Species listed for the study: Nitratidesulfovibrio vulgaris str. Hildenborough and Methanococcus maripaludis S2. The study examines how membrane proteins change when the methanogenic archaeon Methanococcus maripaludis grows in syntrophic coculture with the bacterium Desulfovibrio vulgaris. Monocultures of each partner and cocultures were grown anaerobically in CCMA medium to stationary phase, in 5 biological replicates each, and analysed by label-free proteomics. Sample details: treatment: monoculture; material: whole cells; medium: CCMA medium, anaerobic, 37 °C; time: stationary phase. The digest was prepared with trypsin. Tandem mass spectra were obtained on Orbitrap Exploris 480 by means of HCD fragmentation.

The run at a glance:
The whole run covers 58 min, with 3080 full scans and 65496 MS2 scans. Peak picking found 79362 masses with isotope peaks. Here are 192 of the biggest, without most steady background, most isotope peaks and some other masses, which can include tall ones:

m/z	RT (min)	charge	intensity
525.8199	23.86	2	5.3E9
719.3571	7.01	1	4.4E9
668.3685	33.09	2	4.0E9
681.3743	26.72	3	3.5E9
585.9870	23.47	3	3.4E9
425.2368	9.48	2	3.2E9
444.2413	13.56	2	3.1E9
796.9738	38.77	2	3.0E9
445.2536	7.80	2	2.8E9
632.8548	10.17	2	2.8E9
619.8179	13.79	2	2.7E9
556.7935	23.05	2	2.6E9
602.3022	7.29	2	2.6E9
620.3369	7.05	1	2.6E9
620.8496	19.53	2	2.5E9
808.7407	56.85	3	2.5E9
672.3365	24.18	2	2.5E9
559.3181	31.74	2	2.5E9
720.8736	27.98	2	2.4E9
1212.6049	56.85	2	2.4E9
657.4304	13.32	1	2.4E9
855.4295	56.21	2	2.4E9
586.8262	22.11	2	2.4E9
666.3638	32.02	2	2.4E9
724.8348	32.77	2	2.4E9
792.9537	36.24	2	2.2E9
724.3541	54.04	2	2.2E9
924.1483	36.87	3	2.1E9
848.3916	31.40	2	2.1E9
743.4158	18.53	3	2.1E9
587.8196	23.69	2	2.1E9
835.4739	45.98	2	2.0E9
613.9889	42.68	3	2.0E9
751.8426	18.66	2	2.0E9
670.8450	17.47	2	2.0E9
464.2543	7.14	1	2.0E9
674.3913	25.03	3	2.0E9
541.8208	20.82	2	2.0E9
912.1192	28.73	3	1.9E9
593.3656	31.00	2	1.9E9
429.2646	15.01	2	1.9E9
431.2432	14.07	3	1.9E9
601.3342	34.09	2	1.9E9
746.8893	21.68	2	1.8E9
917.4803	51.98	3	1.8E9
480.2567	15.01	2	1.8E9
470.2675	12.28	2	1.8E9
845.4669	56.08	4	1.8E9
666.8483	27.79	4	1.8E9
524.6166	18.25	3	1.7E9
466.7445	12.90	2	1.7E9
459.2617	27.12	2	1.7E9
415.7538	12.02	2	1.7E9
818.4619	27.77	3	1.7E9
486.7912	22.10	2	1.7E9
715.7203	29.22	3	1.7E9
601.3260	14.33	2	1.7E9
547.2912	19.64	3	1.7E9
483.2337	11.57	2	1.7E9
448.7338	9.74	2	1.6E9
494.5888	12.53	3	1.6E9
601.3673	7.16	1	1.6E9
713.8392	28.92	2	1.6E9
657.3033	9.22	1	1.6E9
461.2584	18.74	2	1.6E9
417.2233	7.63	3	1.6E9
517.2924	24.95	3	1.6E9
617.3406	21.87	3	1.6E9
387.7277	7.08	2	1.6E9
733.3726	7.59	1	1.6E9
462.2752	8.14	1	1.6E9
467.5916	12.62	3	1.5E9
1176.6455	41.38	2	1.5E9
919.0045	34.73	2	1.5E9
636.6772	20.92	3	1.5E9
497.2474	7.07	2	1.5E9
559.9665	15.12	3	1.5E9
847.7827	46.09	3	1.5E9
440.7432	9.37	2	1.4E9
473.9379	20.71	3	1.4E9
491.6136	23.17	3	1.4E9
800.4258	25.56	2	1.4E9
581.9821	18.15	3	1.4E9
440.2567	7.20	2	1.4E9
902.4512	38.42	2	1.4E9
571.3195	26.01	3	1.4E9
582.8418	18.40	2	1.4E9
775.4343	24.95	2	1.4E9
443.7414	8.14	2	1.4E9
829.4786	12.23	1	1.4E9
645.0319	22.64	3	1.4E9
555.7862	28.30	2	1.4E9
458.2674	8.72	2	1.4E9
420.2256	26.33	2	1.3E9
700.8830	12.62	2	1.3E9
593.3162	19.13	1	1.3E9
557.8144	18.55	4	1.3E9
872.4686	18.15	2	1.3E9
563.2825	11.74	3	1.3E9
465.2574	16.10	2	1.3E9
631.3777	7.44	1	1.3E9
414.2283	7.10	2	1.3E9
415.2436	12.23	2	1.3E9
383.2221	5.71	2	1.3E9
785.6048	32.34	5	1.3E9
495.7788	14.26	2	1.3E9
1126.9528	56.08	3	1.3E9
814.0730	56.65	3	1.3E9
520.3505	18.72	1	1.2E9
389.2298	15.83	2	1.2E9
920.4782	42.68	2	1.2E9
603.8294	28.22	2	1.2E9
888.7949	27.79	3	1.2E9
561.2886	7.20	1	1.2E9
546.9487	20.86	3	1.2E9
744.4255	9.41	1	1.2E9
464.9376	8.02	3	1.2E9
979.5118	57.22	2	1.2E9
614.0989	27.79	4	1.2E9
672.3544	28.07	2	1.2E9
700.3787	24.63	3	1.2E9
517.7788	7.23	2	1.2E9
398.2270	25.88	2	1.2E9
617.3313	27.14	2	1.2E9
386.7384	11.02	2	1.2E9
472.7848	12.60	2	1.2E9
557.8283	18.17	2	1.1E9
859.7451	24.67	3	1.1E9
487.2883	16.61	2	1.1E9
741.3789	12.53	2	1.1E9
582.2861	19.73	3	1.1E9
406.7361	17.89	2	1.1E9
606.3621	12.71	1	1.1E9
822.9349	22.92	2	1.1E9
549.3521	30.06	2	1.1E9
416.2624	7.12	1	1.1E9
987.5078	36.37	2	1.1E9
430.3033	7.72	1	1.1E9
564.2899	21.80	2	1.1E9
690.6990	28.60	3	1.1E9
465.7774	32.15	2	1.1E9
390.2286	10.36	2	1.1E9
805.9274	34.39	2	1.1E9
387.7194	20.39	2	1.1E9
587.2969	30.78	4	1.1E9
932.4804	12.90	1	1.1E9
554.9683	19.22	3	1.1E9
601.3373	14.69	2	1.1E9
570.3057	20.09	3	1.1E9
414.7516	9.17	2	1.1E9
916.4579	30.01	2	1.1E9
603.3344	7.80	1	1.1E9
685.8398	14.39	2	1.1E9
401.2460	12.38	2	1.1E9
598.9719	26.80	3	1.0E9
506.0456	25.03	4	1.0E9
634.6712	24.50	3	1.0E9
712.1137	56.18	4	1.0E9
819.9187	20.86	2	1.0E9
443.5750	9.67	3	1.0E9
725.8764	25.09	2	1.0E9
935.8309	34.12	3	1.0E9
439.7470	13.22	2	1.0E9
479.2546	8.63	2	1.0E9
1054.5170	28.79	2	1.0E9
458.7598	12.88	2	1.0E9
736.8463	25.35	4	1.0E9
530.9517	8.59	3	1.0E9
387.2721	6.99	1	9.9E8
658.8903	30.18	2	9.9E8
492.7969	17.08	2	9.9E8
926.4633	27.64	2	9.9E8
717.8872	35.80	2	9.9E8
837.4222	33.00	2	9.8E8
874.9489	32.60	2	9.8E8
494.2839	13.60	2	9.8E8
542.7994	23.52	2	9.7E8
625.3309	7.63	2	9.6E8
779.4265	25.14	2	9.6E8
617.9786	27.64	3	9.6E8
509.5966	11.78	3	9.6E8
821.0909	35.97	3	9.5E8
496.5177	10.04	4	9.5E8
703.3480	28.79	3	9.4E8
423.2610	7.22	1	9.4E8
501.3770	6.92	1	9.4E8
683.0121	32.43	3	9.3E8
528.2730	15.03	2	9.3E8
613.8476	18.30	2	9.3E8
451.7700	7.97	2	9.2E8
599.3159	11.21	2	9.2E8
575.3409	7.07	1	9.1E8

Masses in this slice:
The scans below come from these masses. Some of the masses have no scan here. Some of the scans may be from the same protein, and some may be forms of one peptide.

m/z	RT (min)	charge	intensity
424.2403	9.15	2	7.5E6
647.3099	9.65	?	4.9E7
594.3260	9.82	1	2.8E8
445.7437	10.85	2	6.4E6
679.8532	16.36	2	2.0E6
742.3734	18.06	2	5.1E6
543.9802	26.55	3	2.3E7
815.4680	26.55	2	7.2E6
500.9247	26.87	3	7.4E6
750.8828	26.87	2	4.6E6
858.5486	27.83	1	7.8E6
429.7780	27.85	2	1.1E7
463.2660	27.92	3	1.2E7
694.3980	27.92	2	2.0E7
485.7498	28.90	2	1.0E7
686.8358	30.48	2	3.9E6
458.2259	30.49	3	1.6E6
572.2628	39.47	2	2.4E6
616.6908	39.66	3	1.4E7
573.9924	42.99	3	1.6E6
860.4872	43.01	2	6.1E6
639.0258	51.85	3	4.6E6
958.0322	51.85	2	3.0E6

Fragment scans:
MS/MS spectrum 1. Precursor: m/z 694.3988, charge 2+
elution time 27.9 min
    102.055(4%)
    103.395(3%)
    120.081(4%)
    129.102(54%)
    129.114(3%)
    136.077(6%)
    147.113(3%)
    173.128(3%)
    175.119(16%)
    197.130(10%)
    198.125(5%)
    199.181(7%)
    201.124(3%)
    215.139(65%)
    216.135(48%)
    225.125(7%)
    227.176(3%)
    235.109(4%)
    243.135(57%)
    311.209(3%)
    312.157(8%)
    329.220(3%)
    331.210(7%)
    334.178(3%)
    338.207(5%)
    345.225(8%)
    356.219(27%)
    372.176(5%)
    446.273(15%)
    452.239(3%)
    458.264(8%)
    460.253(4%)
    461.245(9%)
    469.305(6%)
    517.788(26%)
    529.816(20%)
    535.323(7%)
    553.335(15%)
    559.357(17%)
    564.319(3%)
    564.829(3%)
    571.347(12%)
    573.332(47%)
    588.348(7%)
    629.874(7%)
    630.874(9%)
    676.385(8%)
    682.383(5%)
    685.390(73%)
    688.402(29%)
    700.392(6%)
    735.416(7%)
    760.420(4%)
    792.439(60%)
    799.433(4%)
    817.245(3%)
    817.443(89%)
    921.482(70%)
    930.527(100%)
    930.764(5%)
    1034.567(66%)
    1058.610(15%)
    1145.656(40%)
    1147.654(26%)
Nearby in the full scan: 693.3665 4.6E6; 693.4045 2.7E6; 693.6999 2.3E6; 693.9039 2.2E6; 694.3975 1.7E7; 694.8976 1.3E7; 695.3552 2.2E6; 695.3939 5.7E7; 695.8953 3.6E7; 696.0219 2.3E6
Ranking: {"EISKLEEITGLR": "99%"}
Matched peaks: y1 +R at 175.119; y3 +GL at 345.225; y4 +T at 446.273; y5 +I at 559.357; y6 +E at 688.402; y7 +E at 817.443; y8 +L at 930.527; y9(2+) +K at 529.816; y10 +S at 1145.656; y10(2+) at 573.332; y11(2+) +I at 629.874; b2 +EI at 243.135; b4 +SK at 458.264; b5 +L at 571.347; b6 +E at 700.392; y7-18 at 799.433; b2-18 at 225.125; b3-18 at 312.157; b5-18 at 553.335; b6-18 at 682.383; a1 at 102.055; a2 at 215.139; precursor-18(2+) at 685.390; internal IS-28 at 173.128; internal SK-18 at 198.125; internal IS at 201.124; internal SK at 216.135; internal ISK-18 at 311.209; internal ISK at 329.220; internal LEE at 372.176; immonium R at 129.114
Looks chimeric with: ELIIEGFKEGVR/2 at m/z 695.39, with y3 at 331.210; b3 at 356.219; y4 at 460.253; b4 at 469.305; y5 at 588.348; y6 at 735.416; y7 at 792.439; y8 at 921.482; y9 at 1034.567; y10 at 1147.654

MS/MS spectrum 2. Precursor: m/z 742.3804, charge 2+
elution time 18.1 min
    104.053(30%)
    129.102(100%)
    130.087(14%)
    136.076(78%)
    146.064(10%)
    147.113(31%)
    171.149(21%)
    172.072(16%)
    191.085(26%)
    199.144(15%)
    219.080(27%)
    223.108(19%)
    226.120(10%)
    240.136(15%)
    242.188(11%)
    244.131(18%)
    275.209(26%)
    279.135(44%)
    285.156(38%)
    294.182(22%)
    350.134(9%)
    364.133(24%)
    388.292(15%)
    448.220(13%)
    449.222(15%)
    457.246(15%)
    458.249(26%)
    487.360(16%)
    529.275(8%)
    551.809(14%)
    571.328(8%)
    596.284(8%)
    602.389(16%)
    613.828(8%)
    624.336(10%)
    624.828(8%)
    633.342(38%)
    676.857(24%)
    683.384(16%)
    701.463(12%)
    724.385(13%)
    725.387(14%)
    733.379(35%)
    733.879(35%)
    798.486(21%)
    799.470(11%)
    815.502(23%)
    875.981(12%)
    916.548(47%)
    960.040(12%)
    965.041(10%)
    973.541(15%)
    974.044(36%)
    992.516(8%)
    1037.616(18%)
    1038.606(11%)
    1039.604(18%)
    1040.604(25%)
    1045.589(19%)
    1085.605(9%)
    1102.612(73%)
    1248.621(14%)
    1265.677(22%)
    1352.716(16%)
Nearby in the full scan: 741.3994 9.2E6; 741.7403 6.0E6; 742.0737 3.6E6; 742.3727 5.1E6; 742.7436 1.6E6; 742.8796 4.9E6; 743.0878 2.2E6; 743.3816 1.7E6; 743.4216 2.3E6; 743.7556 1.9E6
Ranking: unassigned

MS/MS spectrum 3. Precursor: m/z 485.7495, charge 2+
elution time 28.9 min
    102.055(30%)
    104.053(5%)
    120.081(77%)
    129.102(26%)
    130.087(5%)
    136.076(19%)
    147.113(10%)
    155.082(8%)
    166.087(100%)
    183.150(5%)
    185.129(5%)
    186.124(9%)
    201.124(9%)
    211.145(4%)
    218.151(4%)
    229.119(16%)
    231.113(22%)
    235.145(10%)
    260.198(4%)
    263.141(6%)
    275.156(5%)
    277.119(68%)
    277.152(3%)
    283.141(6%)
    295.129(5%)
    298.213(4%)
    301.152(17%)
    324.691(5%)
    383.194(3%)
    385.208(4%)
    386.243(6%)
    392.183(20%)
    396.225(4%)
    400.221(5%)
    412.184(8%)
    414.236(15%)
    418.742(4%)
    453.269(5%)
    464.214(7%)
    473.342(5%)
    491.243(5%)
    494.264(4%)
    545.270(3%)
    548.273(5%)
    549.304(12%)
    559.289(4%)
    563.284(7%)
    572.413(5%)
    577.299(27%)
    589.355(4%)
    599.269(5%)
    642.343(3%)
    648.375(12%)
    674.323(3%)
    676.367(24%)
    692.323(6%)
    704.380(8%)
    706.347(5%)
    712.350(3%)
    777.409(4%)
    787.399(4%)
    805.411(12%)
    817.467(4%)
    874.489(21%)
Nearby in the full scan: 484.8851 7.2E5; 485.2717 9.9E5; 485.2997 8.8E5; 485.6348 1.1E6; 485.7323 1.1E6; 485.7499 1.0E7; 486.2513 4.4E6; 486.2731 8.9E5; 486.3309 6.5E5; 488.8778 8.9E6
Ranking: {"GKDIYVEF": "90%"}
Matched peaks: y1 +F at 166.087; y2 +E at 295.129; b2 +GK at 186.124; b3 +D at 301.152; b4 +I at 414.236; b5 +Y at 577.299; b6 +V at 676.367; b7 +E at 805.411; y2-18 at 277.119; b3-18 at 283.141; b4-18 at 396.225; b5-18 at 559.289; b7-18 at 787.399; a4 at 386.243; a5 at 549.304; a6 at 648.375; internal DI-28 at 201.124; internal DI at 229.119; internal YV-28 at 235.145; internal YV at 263.141; internal DIY at 392.183; immonium E at 102.055; immonium F at 120.081; immonium Y at 136.076

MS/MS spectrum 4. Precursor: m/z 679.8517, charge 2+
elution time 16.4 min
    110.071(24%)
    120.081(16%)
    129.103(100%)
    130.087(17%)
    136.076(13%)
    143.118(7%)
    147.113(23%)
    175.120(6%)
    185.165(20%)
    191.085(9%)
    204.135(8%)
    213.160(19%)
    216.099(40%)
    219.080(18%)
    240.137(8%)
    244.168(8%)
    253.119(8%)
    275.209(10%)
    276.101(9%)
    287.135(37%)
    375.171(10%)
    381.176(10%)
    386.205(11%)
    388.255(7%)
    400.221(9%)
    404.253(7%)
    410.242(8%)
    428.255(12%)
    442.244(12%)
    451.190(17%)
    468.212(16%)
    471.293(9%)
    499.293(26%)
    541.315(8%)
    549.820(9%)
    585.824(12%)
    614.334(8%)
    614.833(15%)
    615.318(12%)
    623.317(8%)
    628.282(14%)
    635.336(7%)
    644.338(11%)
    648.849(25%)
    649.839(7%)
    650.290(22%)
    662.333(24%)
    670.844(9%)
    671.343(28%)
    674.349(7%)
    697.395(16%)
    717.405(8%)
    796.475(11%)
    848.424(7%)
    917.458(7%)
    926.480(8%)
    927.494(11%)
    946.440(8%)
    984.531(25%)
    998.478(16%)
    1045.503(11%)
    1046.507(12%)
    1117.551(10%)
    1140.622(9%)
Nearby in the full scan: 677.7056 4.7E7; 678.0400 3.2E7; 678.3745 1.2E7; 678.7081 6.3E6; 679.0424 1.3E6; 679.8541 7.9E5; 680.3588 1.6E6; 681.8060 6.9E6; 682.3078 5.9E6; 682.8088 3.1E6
Ranking: {"M[+15.9949]AGVGMVGVVHASK": "99%"}
Matched peaks: y1 +K at 147.113; y4 +HAS at 442.244; y5 +V at 541.315; y7 +GV at 697.395; y8 +V at 796.475; y9 +M at 927.494; y10 +G at 984.531; y12 +GV at 1140.622; b2 +M[+15.9949]A at 219.080; b3 +G at 276.101; b4 +V at 375.171; b10 at 917.458; y1-18 at 129.103; y1-17 at 130.087; a2 at 191.085; precursor-18(2+) at 670.844; precursor-17(2+) at 671.343; immonium H at 110.071

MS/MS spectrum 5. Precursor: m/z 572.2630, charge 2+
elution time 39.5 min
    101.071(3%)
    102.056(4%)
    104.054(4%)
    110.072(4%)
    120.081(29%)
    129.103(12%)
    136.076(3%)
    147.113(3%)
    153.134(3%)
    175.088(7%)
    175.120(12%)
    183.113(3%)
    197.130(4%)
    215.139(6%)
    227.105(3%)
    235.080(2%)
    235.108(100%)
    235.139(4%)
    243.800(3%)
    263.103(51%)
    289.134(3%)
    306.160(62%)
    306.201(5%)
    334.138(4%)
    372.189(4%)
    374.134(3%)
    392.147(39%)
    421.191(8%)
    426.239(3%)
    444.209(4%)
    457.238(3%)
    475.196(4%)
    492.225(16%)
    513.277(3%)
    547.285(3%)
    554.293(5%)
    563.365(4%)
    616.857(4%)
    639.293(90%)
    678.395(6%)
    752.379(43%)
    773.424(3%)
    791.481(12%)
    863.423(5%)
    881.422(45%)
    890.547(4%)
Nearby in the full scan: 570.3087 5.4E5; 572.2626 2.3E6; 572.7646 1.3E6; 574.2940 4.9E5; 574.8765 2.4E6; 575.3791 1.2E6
Ranking: {"DFEIFADMR": "99%"}
Matched peaks: y1 +R at 175.120; y2 +M at 306.160; y3 +D at 421.191; y4 +A at 492.225; y5 +F at 639.293; y6 +I at 752.379; y7 +E at 881.422; b2 +DF at 263.103; b3 +E at 392.147; y2-17 at 289.134; y4-17 at 475.196; b3-18 at 374.134; a2 at 235.108; immonium E at 102.056; immonium M at 104.054; immonium F at 120.081

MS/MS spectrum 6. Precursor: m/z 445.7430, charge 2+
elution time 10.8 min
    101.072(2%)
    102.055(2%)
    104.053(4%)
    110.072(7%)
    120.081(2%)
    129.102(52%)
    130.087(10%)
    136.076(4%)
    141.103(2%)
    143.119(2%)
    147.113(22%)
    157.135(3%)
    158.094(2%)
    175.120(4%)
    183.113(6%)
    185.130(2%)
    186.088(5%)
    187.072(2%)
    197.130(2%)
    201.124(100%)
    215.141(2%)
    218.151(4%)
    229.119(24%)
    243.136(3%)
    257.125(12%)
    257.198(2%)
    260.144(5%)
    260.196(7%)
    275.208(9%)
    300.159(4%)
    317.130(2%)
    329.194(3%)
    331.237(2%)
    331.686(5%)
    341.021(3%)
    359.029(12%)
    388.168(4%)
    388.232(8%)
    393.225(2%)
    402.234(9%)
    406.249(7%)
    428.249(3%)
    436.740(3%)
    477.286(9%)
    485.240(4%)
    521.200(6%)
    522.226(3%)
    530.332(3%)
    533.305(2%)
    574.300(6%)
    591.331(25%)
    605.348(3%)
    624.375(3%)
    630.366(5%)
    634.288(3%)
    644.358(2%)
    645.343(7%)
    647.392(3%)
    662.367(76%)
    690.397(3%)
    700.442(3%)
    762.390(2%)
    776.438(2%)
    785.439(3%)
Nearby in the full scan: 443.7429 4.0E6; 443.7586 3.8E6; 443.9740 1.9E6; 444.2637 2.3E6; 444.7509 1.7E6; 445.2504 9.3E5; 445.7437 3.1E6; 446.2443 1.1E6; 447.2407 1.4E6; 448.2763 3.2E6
Ranking: {"DLANAMKK": "99%"}
Matched peaks: y1 +K at 147.113; y2 +K at 275.208; y3 +M at 406.249; y4 +A at 477.286; y5 +N at 591.331; y6 +A at 662.367; y6(2+) at 331.686; y7(2+) +L at 388.232; b2 +DL at 229.119; b3 +A at 300.159; b5 +NA at 485.240; y1-18 at 129.102; y1-17 at 130.087; y2-18 at 257.198; y5-17 at 574.300; y6-17 at 645.343; a2 at 201.124; precursor-18(2+) at 436.740; internal LA-28 at 157.135; internal AN-28 at 158.094; internal LA at 185.130; internal AN at 186.088; internal ANA at 257.125; internal MK at 260.144; internal NAM at 317.130; internal ANAM at 388.168; immonium M at 104.053

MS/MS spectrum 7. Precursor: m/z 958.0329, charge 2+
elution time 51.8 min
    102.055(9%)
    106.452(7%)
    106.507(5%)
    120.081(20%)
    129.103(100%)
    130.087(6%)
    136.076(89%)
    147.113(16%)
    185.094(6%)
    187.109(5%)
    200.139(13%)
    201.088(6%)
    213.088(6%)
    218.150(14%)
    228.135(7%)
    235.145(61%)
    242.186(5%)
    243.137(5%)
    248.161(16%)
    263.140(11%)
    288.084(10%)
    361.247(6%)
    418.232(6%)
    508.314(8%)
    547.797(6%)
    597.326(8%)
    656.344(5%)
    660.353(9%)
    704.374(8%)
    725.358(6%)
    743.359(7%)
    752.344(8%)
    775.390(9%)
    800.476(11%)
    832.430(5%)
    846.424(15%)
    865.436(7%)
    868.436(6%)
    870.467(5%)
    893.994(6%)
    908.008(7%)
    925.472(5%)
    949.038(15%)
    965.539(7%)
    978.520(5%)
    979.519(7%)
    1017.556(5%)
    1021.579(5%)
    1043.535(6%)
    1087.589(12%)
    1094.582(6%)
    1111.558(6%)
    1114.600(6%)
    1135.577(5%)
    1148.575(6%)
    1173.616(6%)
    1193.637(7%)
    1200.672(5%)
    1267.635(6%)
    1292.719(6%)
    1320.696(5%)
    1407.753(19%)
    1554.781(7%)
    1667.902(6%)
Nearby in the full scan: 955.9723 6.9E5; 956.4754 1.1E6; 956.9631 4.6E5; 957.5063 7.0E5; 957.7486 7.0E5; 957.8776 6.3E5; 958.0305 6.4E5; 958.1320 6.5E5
Ranking: {"EADLARPVIEVVDFLTK": "99%"}
Matched peaks: y1 +K at 147.113; y2 +T at 248.161; y3 +L at 361.247; y4 +F at 508.314; y14(2+) at 800.476; b2 +EA at 201.088; b6 at 656.344; b9 +PVI at 965.539; b10 +E at 1094.582; b10(2+) at 547.797; b11 +V at 1193.637; b11(2+) at 597.326; b12 +V at 1292.719; b13 +D at 1407.753; b13(2+) at 704.374; b15 +FL at 1667.902; y1-18 at 129.103; y1-17 at 130.087; a1 at 102.055; precursor-18(2+) at 949.038; immonium F at 120.081

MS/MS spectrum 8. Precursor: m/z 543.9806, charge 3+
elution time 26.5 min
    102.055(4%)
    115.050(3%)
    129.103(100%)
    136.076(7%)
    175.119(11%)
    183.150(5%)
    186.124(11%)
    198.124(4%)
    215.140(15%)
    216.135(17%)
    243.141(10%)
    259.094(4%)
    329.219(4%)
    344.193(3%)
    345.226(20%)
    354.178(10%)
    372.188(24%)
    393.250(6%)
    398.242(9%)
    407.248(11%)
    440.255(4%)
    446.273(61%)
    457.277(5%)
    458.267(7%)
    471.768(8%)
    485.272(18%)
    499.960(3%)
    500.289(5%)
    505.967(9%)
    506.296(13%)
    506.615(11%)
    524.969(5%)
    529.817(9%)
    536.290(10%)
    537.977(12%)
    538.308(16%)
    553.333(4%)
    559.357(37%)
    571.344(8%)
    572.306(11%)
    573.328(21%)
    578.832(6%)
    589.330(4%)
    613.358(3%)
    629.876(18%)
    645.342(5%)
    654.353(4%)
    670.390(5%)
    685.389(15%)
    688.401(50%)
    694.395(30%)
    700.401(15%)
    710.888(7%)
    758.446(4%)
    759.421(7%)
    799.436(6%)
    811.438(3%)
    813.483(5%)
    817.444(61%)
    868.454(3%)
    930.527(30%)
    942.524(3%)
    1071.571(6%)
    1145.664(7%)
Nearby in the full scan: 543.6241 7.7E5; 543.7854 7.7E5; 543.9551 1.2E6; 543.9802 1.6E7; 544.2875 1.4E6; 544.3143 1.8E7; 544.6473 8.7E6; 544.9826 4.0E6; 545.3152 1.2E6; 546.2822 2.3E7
Compared with scan 1, the neutral mass is about 242.14 Da heavier. The peaks in common include scan 1's y5, y6, y7, y8, y9(2+), y10, y10(2+) and y11(2+). Shifted by that mass: that scan's b2 to 485.272 (b5 here), b4 to 700.401 (b7 here), b5 to 813.483 (b8 here), b6 to 942.524 (b9 here).
Ranking: {"GGKEISKLEEITGLR": "99%"}
Matched peaks: y1 +R at 175.119; y3 +GL at 345.226; y4 +T at 446.273; y5 +I at 559.357; y6 +E at 688.401; y7 +E at 817.444; y8 +L at 930.527; y9(2+) +K at 529.817; y10 +S at 1145.664; y10(2+) at 573.328; y11(2+) +I at 629.876; y12(2+) +E at 694.395; y13(2+) +K at 758.446; y13(3+) at 505.967; y14(3+) +G at 524.969; b2 +GG at 115.050; b4 +KE at 372.188; b5 +I at 485.272; b6 +S at 572.306; b7 +K at 700.401; b8 +L at 813.483; b8(2+) at 407.248; b9 +E at 942.524; b9(2+) at 471.768; b10 +E at 1071.571; b10(2+) at 536.290; y6-18 at 670.390; y7-18 at 799.436; y12-18(2+) at 685.389; b4-18 at 354.178; b8-18(2+) at 398.242; a4 at 344.193; a5 at 457.277; precursor-18(3+) at 537.977; precursor-17(3+) at 538.308; internal GK at 186.124; internal SK-18 at 198.124; internal IT at 215.140; internal SK at 216.135; internal EE at 259.094; internal ISK at 329.219; immonium E at 102.055

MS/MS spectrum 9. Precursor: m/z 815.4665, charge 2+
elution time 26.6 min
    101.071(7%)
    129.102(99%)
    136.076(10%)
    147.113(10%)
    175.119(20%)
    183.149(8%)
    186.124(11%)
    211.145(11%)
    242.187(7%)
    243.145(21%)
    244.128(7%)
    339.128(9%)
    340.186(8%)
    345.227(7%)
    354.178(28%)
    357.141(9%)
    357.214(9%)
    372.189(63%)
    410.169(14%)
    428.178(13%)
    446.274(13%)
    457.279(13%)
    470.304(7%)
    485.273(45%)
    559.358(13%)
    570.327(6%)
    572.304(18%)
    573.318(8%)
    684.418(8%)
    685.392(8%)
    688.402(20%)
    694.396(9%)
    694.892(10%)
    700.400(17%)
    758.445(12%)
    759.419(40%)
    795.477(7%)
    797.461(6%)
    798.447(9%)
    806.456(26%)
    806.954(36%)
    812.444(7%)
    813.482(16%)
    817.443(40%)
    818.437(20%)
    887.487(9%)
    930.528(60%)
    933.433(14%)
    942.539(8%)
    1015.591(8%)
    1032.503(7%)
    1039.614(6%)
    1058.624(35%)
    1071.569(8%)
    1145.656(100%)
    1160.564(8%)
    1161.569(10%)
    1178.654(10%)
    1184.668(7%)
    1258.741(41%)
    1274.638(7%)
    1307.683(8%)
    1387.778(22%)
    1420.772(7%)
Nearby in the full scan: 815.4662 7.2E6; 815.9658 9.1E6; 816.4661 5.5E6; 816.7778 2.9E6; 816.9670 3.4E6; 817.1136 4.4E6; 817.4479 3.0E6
Same neutral mass as scan 8, in a different charge state and at about the same time. The peaks in common include that scan's y4, y5, y6, y7, y8, y10, y12(2+) and y13(2+).
Ranking: {"GGKEISKLEEITGLR": "99%"}
Matched peaks: y1 +R at 175.119; y3 +GL at 345.227; y4 +T at 446.274; y5 +I at 559.358; y6 +E at 688.402; y7 +E at 817.443; y8 +L at 930.528; y9 +K at 1058.624; y10 +S at 1145.656; y11 +I at 1258.741; y12 +E at 1387.778; y12(2+) at 694.396; y13(2+) +K at 758.445; b3 +GGK at 243.145; b4 +E at 372.189; b5 +I at 485.273; b6 +S at 572.304; b7 +K at 700.400; b8 +L at 813.482; b10 +EE at 1071.569; y12-18(2+) at 685.392; b4-18 at 354.178; b8-18 at 795.477; a5 at 457.279; precursor-18(2+) at 806.456; precursor-17(2+) at 806.954; internal GK at 186.124; internal KL at 242.187; y12(2+) iso1 at 694.892

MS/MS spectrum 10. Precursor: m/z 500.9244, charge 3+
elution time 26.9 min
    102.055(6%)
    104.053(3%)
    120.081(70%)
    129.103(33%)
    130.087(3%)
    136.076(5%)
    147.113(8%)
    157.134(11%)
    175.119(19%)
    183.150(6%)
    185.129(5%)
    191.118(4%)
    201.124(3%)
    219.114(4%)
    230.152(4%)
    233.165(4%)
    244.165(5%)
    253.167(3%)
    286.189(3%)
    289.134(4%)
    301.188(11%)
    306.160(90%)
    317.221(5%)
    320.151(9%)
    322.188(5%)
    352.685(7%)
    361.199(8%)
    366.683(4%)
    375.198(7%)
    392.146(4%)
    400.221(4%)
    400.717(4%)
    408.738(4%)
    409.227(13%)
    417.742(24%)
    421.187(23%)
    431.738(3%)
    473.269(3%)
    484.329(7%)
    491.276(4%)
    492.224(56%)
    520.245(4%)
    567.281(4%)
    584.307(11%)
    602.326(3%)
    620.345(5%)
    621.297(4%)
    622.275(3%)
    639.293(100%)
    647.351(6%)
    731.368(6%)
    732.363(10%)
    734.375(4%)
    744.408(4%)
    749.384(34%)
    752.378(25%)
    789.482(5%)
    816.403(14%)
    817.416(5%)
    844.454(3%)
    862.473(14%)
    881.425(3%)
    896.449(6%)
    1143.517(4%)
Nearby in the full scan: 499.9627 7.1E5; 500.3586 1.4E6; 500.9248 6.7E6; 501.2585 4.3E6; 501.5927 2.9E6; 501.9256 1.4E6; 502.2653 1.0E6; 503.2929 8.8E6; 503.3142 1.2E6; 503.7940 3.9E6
Compared with scan 5, the neutral mass is about 357.24 Da heavier. The peaks in common include that scan's y1, y2, y3, y4, y5, y6 and y7. Moved by the same mass: scan 5's b2 to 620.345 (b5 here), b3 to 749.384 (b6 here).
Ranking: {"KTKDFEIFADMR": "99%"}
Matched peaks: y1 +R at 175.119; y2 +M at 306.160; y3 +D at 421.187; y4 +A at 492.224; y5 +F at 639.293; y5(2+) at 320.151; y6 +I at 752.378; y7 +E at 881.425; y9 +DF at 1143.517; b2 +KT at 230.152; b4 +KD at 473.269; b5 +F at 620.345; b6 +E at 749.384; b6(2+) at 375.198; b7 +I at 862.473; b7(2+) at 431.738; y2-17 at 289.134; y6-18 at 734.375; b5-18 at 602.326; b6-18 at 731.368; b6-17 at 732.363; b6-17(2+) at 366.683; b7-18 at 844.454; internal FA-28 at 191.118; internal FA at 219.114; internal DFE at 392.146; internal KDFE at 520.245; immonium E at 102.055; immonium M at 104.053; immonium F at 120.081

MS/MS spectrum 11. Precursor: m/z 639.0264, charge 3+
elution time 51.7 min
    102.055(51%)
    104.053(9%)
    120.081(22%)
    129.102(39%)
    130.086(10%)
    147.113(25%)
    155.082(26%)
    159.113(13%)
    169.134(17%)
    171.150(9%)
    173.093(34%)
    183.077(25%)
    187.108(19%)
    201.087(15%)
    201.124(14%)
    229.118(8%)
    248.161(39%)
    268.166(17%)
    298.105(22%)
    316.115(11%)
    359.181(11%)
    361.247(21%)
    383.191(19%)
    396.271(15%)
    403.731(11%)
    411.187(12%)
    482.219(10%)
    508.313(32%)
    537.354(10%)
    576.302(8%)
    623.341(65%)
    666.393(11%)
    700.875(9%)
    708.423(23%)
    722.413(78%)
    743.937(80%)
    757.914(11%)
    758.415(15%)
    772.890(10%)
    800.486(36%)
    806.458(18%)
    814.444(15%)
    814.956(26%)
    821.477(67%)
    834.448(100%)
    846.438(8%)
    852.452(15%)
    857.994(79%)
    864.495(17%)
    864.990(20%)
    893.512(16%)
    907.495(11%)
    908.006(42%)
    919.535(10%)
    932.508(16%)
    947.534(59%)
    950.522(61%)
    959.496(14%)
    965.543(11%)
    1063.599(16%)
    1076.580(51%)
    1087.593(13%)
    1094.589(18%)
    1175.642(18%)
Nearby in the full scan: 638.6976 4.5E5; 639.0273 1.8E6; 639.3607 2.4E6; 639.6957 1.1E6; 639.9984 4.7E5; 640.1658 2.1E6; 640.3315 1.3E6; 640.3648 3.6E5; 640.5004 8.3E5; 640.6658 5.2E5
Same neutral mass as scan 7, in a different charge state and at about the same time. The peaks in common include that scan's b2, b9, b10, y1, y2, y3, y4 and y14(2+).
Ranking: {"EADLARPVIEVVDFLTK": "99%"}
Matched peaks: y1 +K at 147.113; y2 +T at 248.161; y3 +L at 361.247; y4 +F at 508.313; y5 +D at 623.341; y6 +V at 722.413; y7 +V at 821.477; y8 +E at 950.522; y9 +I at 1063.599; y12(2+) +RPV at 708.423; y13(2+) +A at 743.937; y14(2+) +L at 800.486; y15(2+) +D at 857.994; y16(2+) +A at 893.512; b2 +EA at 201.087; b3 +D at 316.115; b8 at 852.452; b9 +I at 965.543; b10 +E at 1094.589; b15(2+) at 834.448; y1-18 at 129.102; y1-17 at 130.086; y8-18 at 932.508; b2-18 at 183.077; b3-18 at 298.105; b4-18 at 411.187; b9-18 at 947.534; b10-18 at 1076.580; b11-18 at 1175.642; a1 at 102.055; a2 at 173.093; internal DL-28 at 201.124; internal DL at 229.118; immonium F at 120.081

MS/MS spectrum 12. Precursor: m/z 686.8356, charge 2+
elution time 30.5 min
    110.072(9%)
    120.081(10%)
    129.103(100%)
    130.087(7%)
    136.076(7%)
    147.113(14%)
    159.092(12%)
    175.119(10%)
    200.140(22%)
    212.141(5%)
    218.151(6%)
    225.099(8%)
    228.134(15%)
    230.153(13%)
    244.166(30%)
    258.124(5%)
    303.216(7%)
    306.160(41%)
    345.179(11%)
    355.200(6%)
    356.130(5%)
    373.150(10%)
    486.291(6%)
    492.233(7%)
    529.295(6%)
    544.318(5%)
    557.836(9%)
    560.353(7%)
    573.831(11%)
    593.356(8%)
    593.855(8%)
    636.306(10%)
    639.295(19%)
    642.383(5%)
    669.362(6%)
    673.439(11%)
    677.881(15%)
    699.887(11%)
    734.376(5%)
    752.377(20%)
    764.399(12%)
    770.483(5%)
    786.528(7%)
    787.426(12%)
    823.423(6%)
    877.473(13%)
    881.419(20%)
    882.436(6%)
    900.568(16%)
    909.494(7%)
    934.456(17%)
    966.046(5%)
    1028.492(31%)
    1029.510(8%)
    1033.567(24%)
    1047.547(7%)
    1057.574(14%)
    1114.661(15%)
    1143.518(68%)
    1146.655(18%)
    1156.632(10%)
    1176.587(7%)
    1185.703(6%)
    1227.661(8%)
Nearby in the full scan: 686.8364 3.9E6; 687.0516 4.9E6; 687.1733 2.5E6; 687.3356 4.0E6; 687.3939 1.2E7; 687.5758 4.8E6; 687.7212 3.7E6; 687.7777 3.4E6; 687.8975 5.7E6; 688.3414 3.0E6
Against scan 10, the neutral mass is about 128.09 Da lighter. The peaks in common include that scan's y1, y2, y4, y5, y6, y7 and y9. Moved by the same mass: that scan's b4 to 345.179 (b3 here), b7 to 734.376 (b6 here).
Ranking: {"TKDFEIFADMR": "99%"}
Matched peaks: y1 +R at 175.119; y2 +M at 306.160; y4 +AD at 492.233; y5 +F at 639.295; y6 +I at 752.377; y7 +E at 881.419; y8 +F at 1028.492; y9 +D at 1143.518; y10(2+) +K at 636.306; b2 +TK at 230.153; b3 +D at 345.179; b6 +FEI at 734.376; b2-18 at 212.141; b8-18 at 934.456; immonium F at 120.081
Looks chimeric with: KLLETGKIEIGEFDIEPK/3 at m/z 687.05, with y1 at 147.113; y2 at 244.166; y4 at 486.291; b6 at 642.383; b7 at 770.483; y9 at 1047.547; y10 at 1176.587

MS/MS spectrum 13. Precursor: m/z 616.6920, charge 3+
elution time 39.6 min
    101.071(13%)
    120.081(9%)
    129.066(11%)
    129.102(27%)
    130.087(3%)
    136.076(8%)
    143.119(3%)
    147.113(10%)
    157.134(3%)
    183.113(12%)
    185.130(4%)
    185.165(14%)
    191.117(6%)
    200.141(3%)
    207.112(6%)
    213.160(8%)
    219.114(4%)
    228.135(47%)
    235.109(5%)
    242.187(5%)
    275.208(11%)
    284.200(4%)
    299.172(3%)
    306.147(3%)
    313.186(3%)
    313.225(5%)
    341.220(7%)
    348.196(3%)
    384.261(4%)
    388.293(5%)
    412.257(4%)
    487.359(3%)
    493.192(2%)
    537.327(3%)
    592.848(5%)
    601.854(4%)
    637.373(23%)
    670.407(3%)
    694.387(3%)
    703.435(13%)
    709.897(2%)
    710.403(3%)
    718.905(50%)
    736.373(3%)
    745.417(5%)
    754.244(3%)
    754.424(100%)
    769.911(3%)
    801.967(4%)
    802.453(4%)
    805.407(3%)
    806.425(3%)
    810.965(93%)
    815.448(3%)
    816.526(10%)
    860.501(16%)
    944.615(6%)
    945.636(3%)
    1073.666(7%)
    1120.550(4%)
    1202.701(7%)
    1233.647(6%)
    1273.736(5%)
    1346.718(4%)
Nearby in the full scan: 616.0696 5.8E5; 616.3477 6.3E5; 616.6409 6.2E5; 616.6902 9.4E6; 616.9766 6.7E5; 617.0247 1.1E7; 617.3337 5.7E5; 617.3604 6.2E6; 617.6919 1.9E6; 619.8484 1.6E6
Ranking: {"GAVLAYAEEKISEVLKK": "99%"}
Matched peaks: y1 +K at 147.113; y2 +K at 275.208; y3 +L at 388.293; y4 +V at 487.359; y6 +SE at 703.435; y7 +I at 816.526; y8 +K at 944.615; y9 +E at 1073.666; y9(2+) at 537.327; y10 +E at 1202.701; y10(2+) at 601.854; y11 +A at 1273.736; y11(2+) at 637.373; y12(2+) +Y at 718.905; y13(2+) +A at 754.424; y14(2+) +L at 810.965; y15(2+) +V at 860.501; b2 +GA at 129.066; b3 +V at 228.135; b4 +L at 341.220; b5 +A at 412.257; y1-18 at 129.102; y1-17 at 130.087; y10-18(2+) at 592.848; y12-18(2+) at 709.897; y13-18(2+) at 745.417; y14-18(2+) at 801.967; y14-17(2+) at 802.453; a2 at 101.071; a3 at 200.141; a4 at 313.225; a5 at 384.261; internal LA-28 at 157.134; internal LA at 185.130; internal VL-28 at 185.165; internal AY-28 at 207.112; internal VL at 213.160; internal AY at 235.109; internal KI at 242.187; internal AVL at 284.200; internal AYA at 306.147; internal YAEE at 493.192; immonium Y at 136.076; y12-18(2+) iso1 at 710.403

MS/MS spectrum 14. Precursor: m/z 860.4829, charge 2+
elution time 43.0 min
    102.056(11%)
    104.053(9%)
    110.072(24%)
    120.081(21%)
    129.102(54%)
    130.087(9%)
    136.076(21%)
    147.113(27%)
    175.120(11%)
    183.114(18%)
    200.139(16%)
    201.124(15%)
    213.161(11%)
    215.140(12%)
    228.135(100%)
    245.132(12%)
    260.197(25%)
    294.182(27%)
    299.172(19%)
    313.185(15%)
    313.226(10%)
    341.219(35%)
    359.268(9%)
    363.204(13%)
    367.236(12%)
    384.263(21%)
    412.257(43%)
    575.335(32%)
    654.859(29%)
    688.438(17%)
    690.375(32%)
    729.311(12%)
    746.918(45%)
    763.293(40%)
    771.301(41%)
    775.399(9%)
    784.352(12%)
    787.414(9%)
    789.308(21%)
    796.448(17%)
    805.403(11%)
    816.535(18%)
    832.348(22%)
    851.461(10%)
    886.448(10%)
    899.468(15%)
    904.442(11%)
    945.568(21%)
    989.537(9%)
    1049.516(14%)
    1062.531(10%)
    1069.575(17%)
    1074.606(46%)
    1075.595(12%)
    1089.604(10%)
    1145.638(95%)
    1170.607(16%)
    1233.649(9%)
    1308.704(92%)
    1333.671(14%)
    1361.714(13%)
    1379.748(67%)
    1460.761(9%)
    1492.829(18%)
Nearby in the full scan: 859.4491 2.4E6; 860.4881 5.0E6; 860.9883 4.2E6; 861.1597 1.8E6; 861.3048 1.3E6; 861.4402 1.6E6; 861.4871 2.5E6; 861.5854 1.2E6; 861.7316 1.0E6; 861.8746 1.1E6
Relative to scan 13, this peptide measures about 128.10 Da lighter. The peaks in common include that scan's b3, b4, b5 and y1. Moved by the same mass, divided by the ion's charge: that scan's y3 to 260.197 (y2 here), y6 to 575.335 (y5 here), y9 to 945.568 (y8 here), y10 to 1074.606 (y9 here), y12(2+) to 654.859 (y11(2+) here).
Ranking: {"GAVLAYAEEKISEVLK": "99%"}
Matched peaks: y1 +K at 147.113; y2 +L at 260.197; y3 +V at 359.268; y5 +SE at 575.335; y8 +EKI at 945.568; y9 +E at 1074.606; y11 +YA at 1308.704; y11(2+) at 654.859; y12 +A at 1379.748; y12(2+) at 690.375; y13 +L at 1492.829; y13(2+) at 746.918; y14(2+) +V at 796.448; b3 +GAV at 228.135; b4 +L at 341.219; b5 +A at 412.257; b8 +YAE at 775.399; b9 +E at 904.442; b13 at 1361.714; b14 +V at 1460.761; y1-18 at 129.102; y1-17 at 130.087; a3 at 200.139; a4 at 313.226; a5 at 384.263; internal IS-18 at 183.114; internal IS at 201.124; internal VL at 213.161; immonium E at 102.056; immonium Y at 136.076

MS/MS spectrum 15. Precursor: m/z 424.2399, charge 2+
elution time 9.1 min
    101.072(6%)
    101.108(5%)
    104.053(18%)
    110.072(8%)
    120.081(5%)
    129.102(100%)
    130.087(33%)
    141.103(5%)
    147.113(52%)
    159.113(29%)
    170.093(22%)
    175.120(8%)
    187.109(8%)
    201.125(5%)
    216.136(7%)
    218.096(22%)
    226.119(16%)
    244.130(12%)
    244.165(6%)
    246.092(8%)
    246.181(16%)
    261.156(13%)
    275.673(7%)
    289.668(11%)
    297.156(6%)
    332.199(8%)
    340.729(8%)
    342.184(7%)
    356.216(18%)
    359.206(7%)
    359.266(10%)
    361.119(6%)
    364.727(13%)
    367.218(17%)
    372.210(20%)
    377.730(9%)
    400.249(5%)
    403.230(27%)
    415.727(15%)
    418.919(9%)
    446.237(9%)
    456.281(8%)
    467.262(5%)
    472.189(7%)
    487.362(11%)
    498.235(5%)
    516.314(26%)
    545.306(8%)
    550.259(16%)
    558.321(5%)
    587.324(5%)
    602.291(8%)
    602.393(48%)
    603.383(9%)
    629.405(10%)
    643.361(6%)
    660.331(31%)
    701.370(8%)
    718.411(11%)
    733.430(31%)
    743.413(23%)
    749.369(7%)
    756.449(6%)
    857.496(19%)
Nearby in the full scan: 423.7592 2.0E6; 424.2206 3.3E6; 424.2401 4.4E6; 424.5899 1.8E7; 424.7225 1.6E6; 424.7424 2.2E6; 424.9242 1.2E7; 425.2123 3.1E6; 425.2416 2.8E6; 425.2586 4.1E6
Ranking: {"NMDKIVK": "99%"}
Matched peaks: y1 +K at 147.113; y2 +V at 246.181; y3 +I at 359.266; y4 +K at 487.362; y5 +D at 602.393; y6 +M at 733.430; y6(2+) at 367.218; b2 +NM at 246.092; b3 +D at 361.119; b6 +KIV at 701.370; y1-18 at 129.102; y1-17 at 130.087; b4-17 at 472.189; b6-18(2+) at 342.184; a2 at 218.096; precursor-17(2+) at 415.727; internal DKIV at 456.281; immonium K at 101.108; immonium M at 104.053
Looks chimeric with: KASKPMIIAANK/3 at m/z 424.59, with y2 at 261.156; y4 at 403.230; y5 at 516.314; y6 at 629.405; b6 at 643.361; b7 at 756.449; y8 at 857.496

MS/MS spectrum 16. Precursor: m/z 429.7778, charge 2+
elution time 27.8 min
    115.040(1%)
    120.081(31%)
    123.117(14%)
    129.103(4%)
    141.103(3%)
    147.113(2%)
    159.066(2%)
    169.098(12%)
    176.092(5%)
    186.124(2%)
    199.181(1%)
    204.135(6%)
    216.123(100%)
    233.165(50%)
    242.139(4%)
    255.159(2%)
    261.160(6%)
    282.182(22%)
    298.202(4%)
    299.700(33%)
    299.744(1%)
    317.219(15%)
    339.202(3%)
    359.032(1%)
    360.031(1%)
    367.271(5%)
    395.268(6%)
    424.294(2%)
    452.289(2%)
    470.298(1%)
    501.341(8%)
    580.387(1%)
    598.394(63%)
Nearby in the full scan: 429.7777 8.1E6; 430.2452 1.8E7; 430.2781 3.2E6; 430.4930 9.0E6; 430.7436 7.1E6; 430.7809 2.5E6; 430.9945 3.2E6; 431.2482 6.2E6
Ranking: {"FIPAIIGK": "85%"}
Matched peaks: y1 +K at 147.113; y2 +G at 204.135; y3 +I at 317.219; y5 +AI at 501.341; y6 +P at 598.394; y6(2+) at 299.700; b2 +FI at 261.160; y1-18 at 129.103; y2-18 at 186.124; a2 at 233.165; internal PA-28 at 141.103; internal PA at 169.098; internal IPA at 282.182; internal IPAI at 395.268; internal PAIIG at 452.289; immonium F at 120.081

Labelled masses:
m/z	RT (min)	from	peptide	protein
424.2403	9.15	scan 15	NMDKIVK	Hypothetical nucleotide binding protein (Q6M0I9)
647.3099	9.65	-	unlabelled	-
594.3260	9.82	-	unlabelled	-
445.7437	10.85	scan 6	DLANAMKK	Hypothetical nucleotide binding protein (Q6M0I9)
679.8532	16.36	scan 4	M[+15.9949]AGVGMVGVVHASK	Hypothetical nucleotide binding protein (Q6M0I9)
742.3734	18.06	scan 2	unlabelled	-
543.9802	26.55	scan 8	GGKEISKLEEITGLR	Hypothetical nucleotide binding protein (Q6M0I9)
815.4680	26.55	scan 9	GGKEISKLEEITGLR	Hypothetical nucleotide binding protein (Q6M0I9)
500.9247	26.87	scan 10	KTKDFEIFADMR	Hypothetical nucleotide binding protein (Q6M0I9)
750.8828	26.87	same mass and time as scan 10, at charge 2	KTKDFEIFADMR	Hypothetical nucleotide binding protein (Q6M0I9)
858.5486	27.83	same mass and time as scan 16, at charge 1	FIPAIIGK	Hypothetical nucleotide binding protein (Q6M0I9)
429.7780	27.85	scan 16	FIPAIIGK	Hypothetical nucleotide binding protein (Q6M0I9)
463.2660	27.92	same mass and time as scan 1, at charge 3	EISKLEEITGLR	Hypothetical nucleotide binding protein (Q6M0I9)
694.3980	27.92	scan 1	EISKLEEITGLR	Hypothetical nucleotide binding protein (Q6M0I9)
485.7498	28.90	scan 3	GKDIYVEF	Hypothetical nucleotide binding protein (Q6M0I9)
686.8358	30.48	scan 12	TKDFEIFADMR	Hypothetical nucleotide binding protein (Q6M0I9)
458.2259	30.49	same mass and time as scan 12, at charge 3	TKDFEIFADMR	Hypothetical nucleotide binding protein (Q6M0I9)
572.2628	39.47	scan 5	DFEIFADMR	Hypothetical nucleotide binding protein (Q6M0I9)
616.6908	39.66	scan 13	GAVLAYAEEKISEVLKK	Hypothetical nucleotide binding protein (Q6M0I9)
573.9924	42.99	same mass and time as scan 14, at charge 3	GAVLAYAEEKISEVLK	Hypothetical nucleotide binding protein (Q6M0I9)
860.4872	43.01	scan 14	GAVLAYAEEKISEVLK	Hypothetical nucleotide binding protein (Q6M0I9)
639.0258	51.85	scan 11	EADLARPVIEVVDFLTK	Hypothetical nucleotide binding protein (Q6M0I9)
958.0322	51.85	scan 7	EADLARPVIEVVDFLTK	Hypothetical nucleotide binding protein (Q6M0I9)

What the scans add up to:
- Scans 1, 3, 4, 5, 6, 7, 8, 9, 10, 11, 12, 13, 14, 15 and 16: 13 peptides of Hypothetical nucleotide binding protein (MMP0281, Q6M0I9). These scans cover residues 301-307, 353-378, 428-444, 470-486, 512-534 and 615-630 of its 630 residues.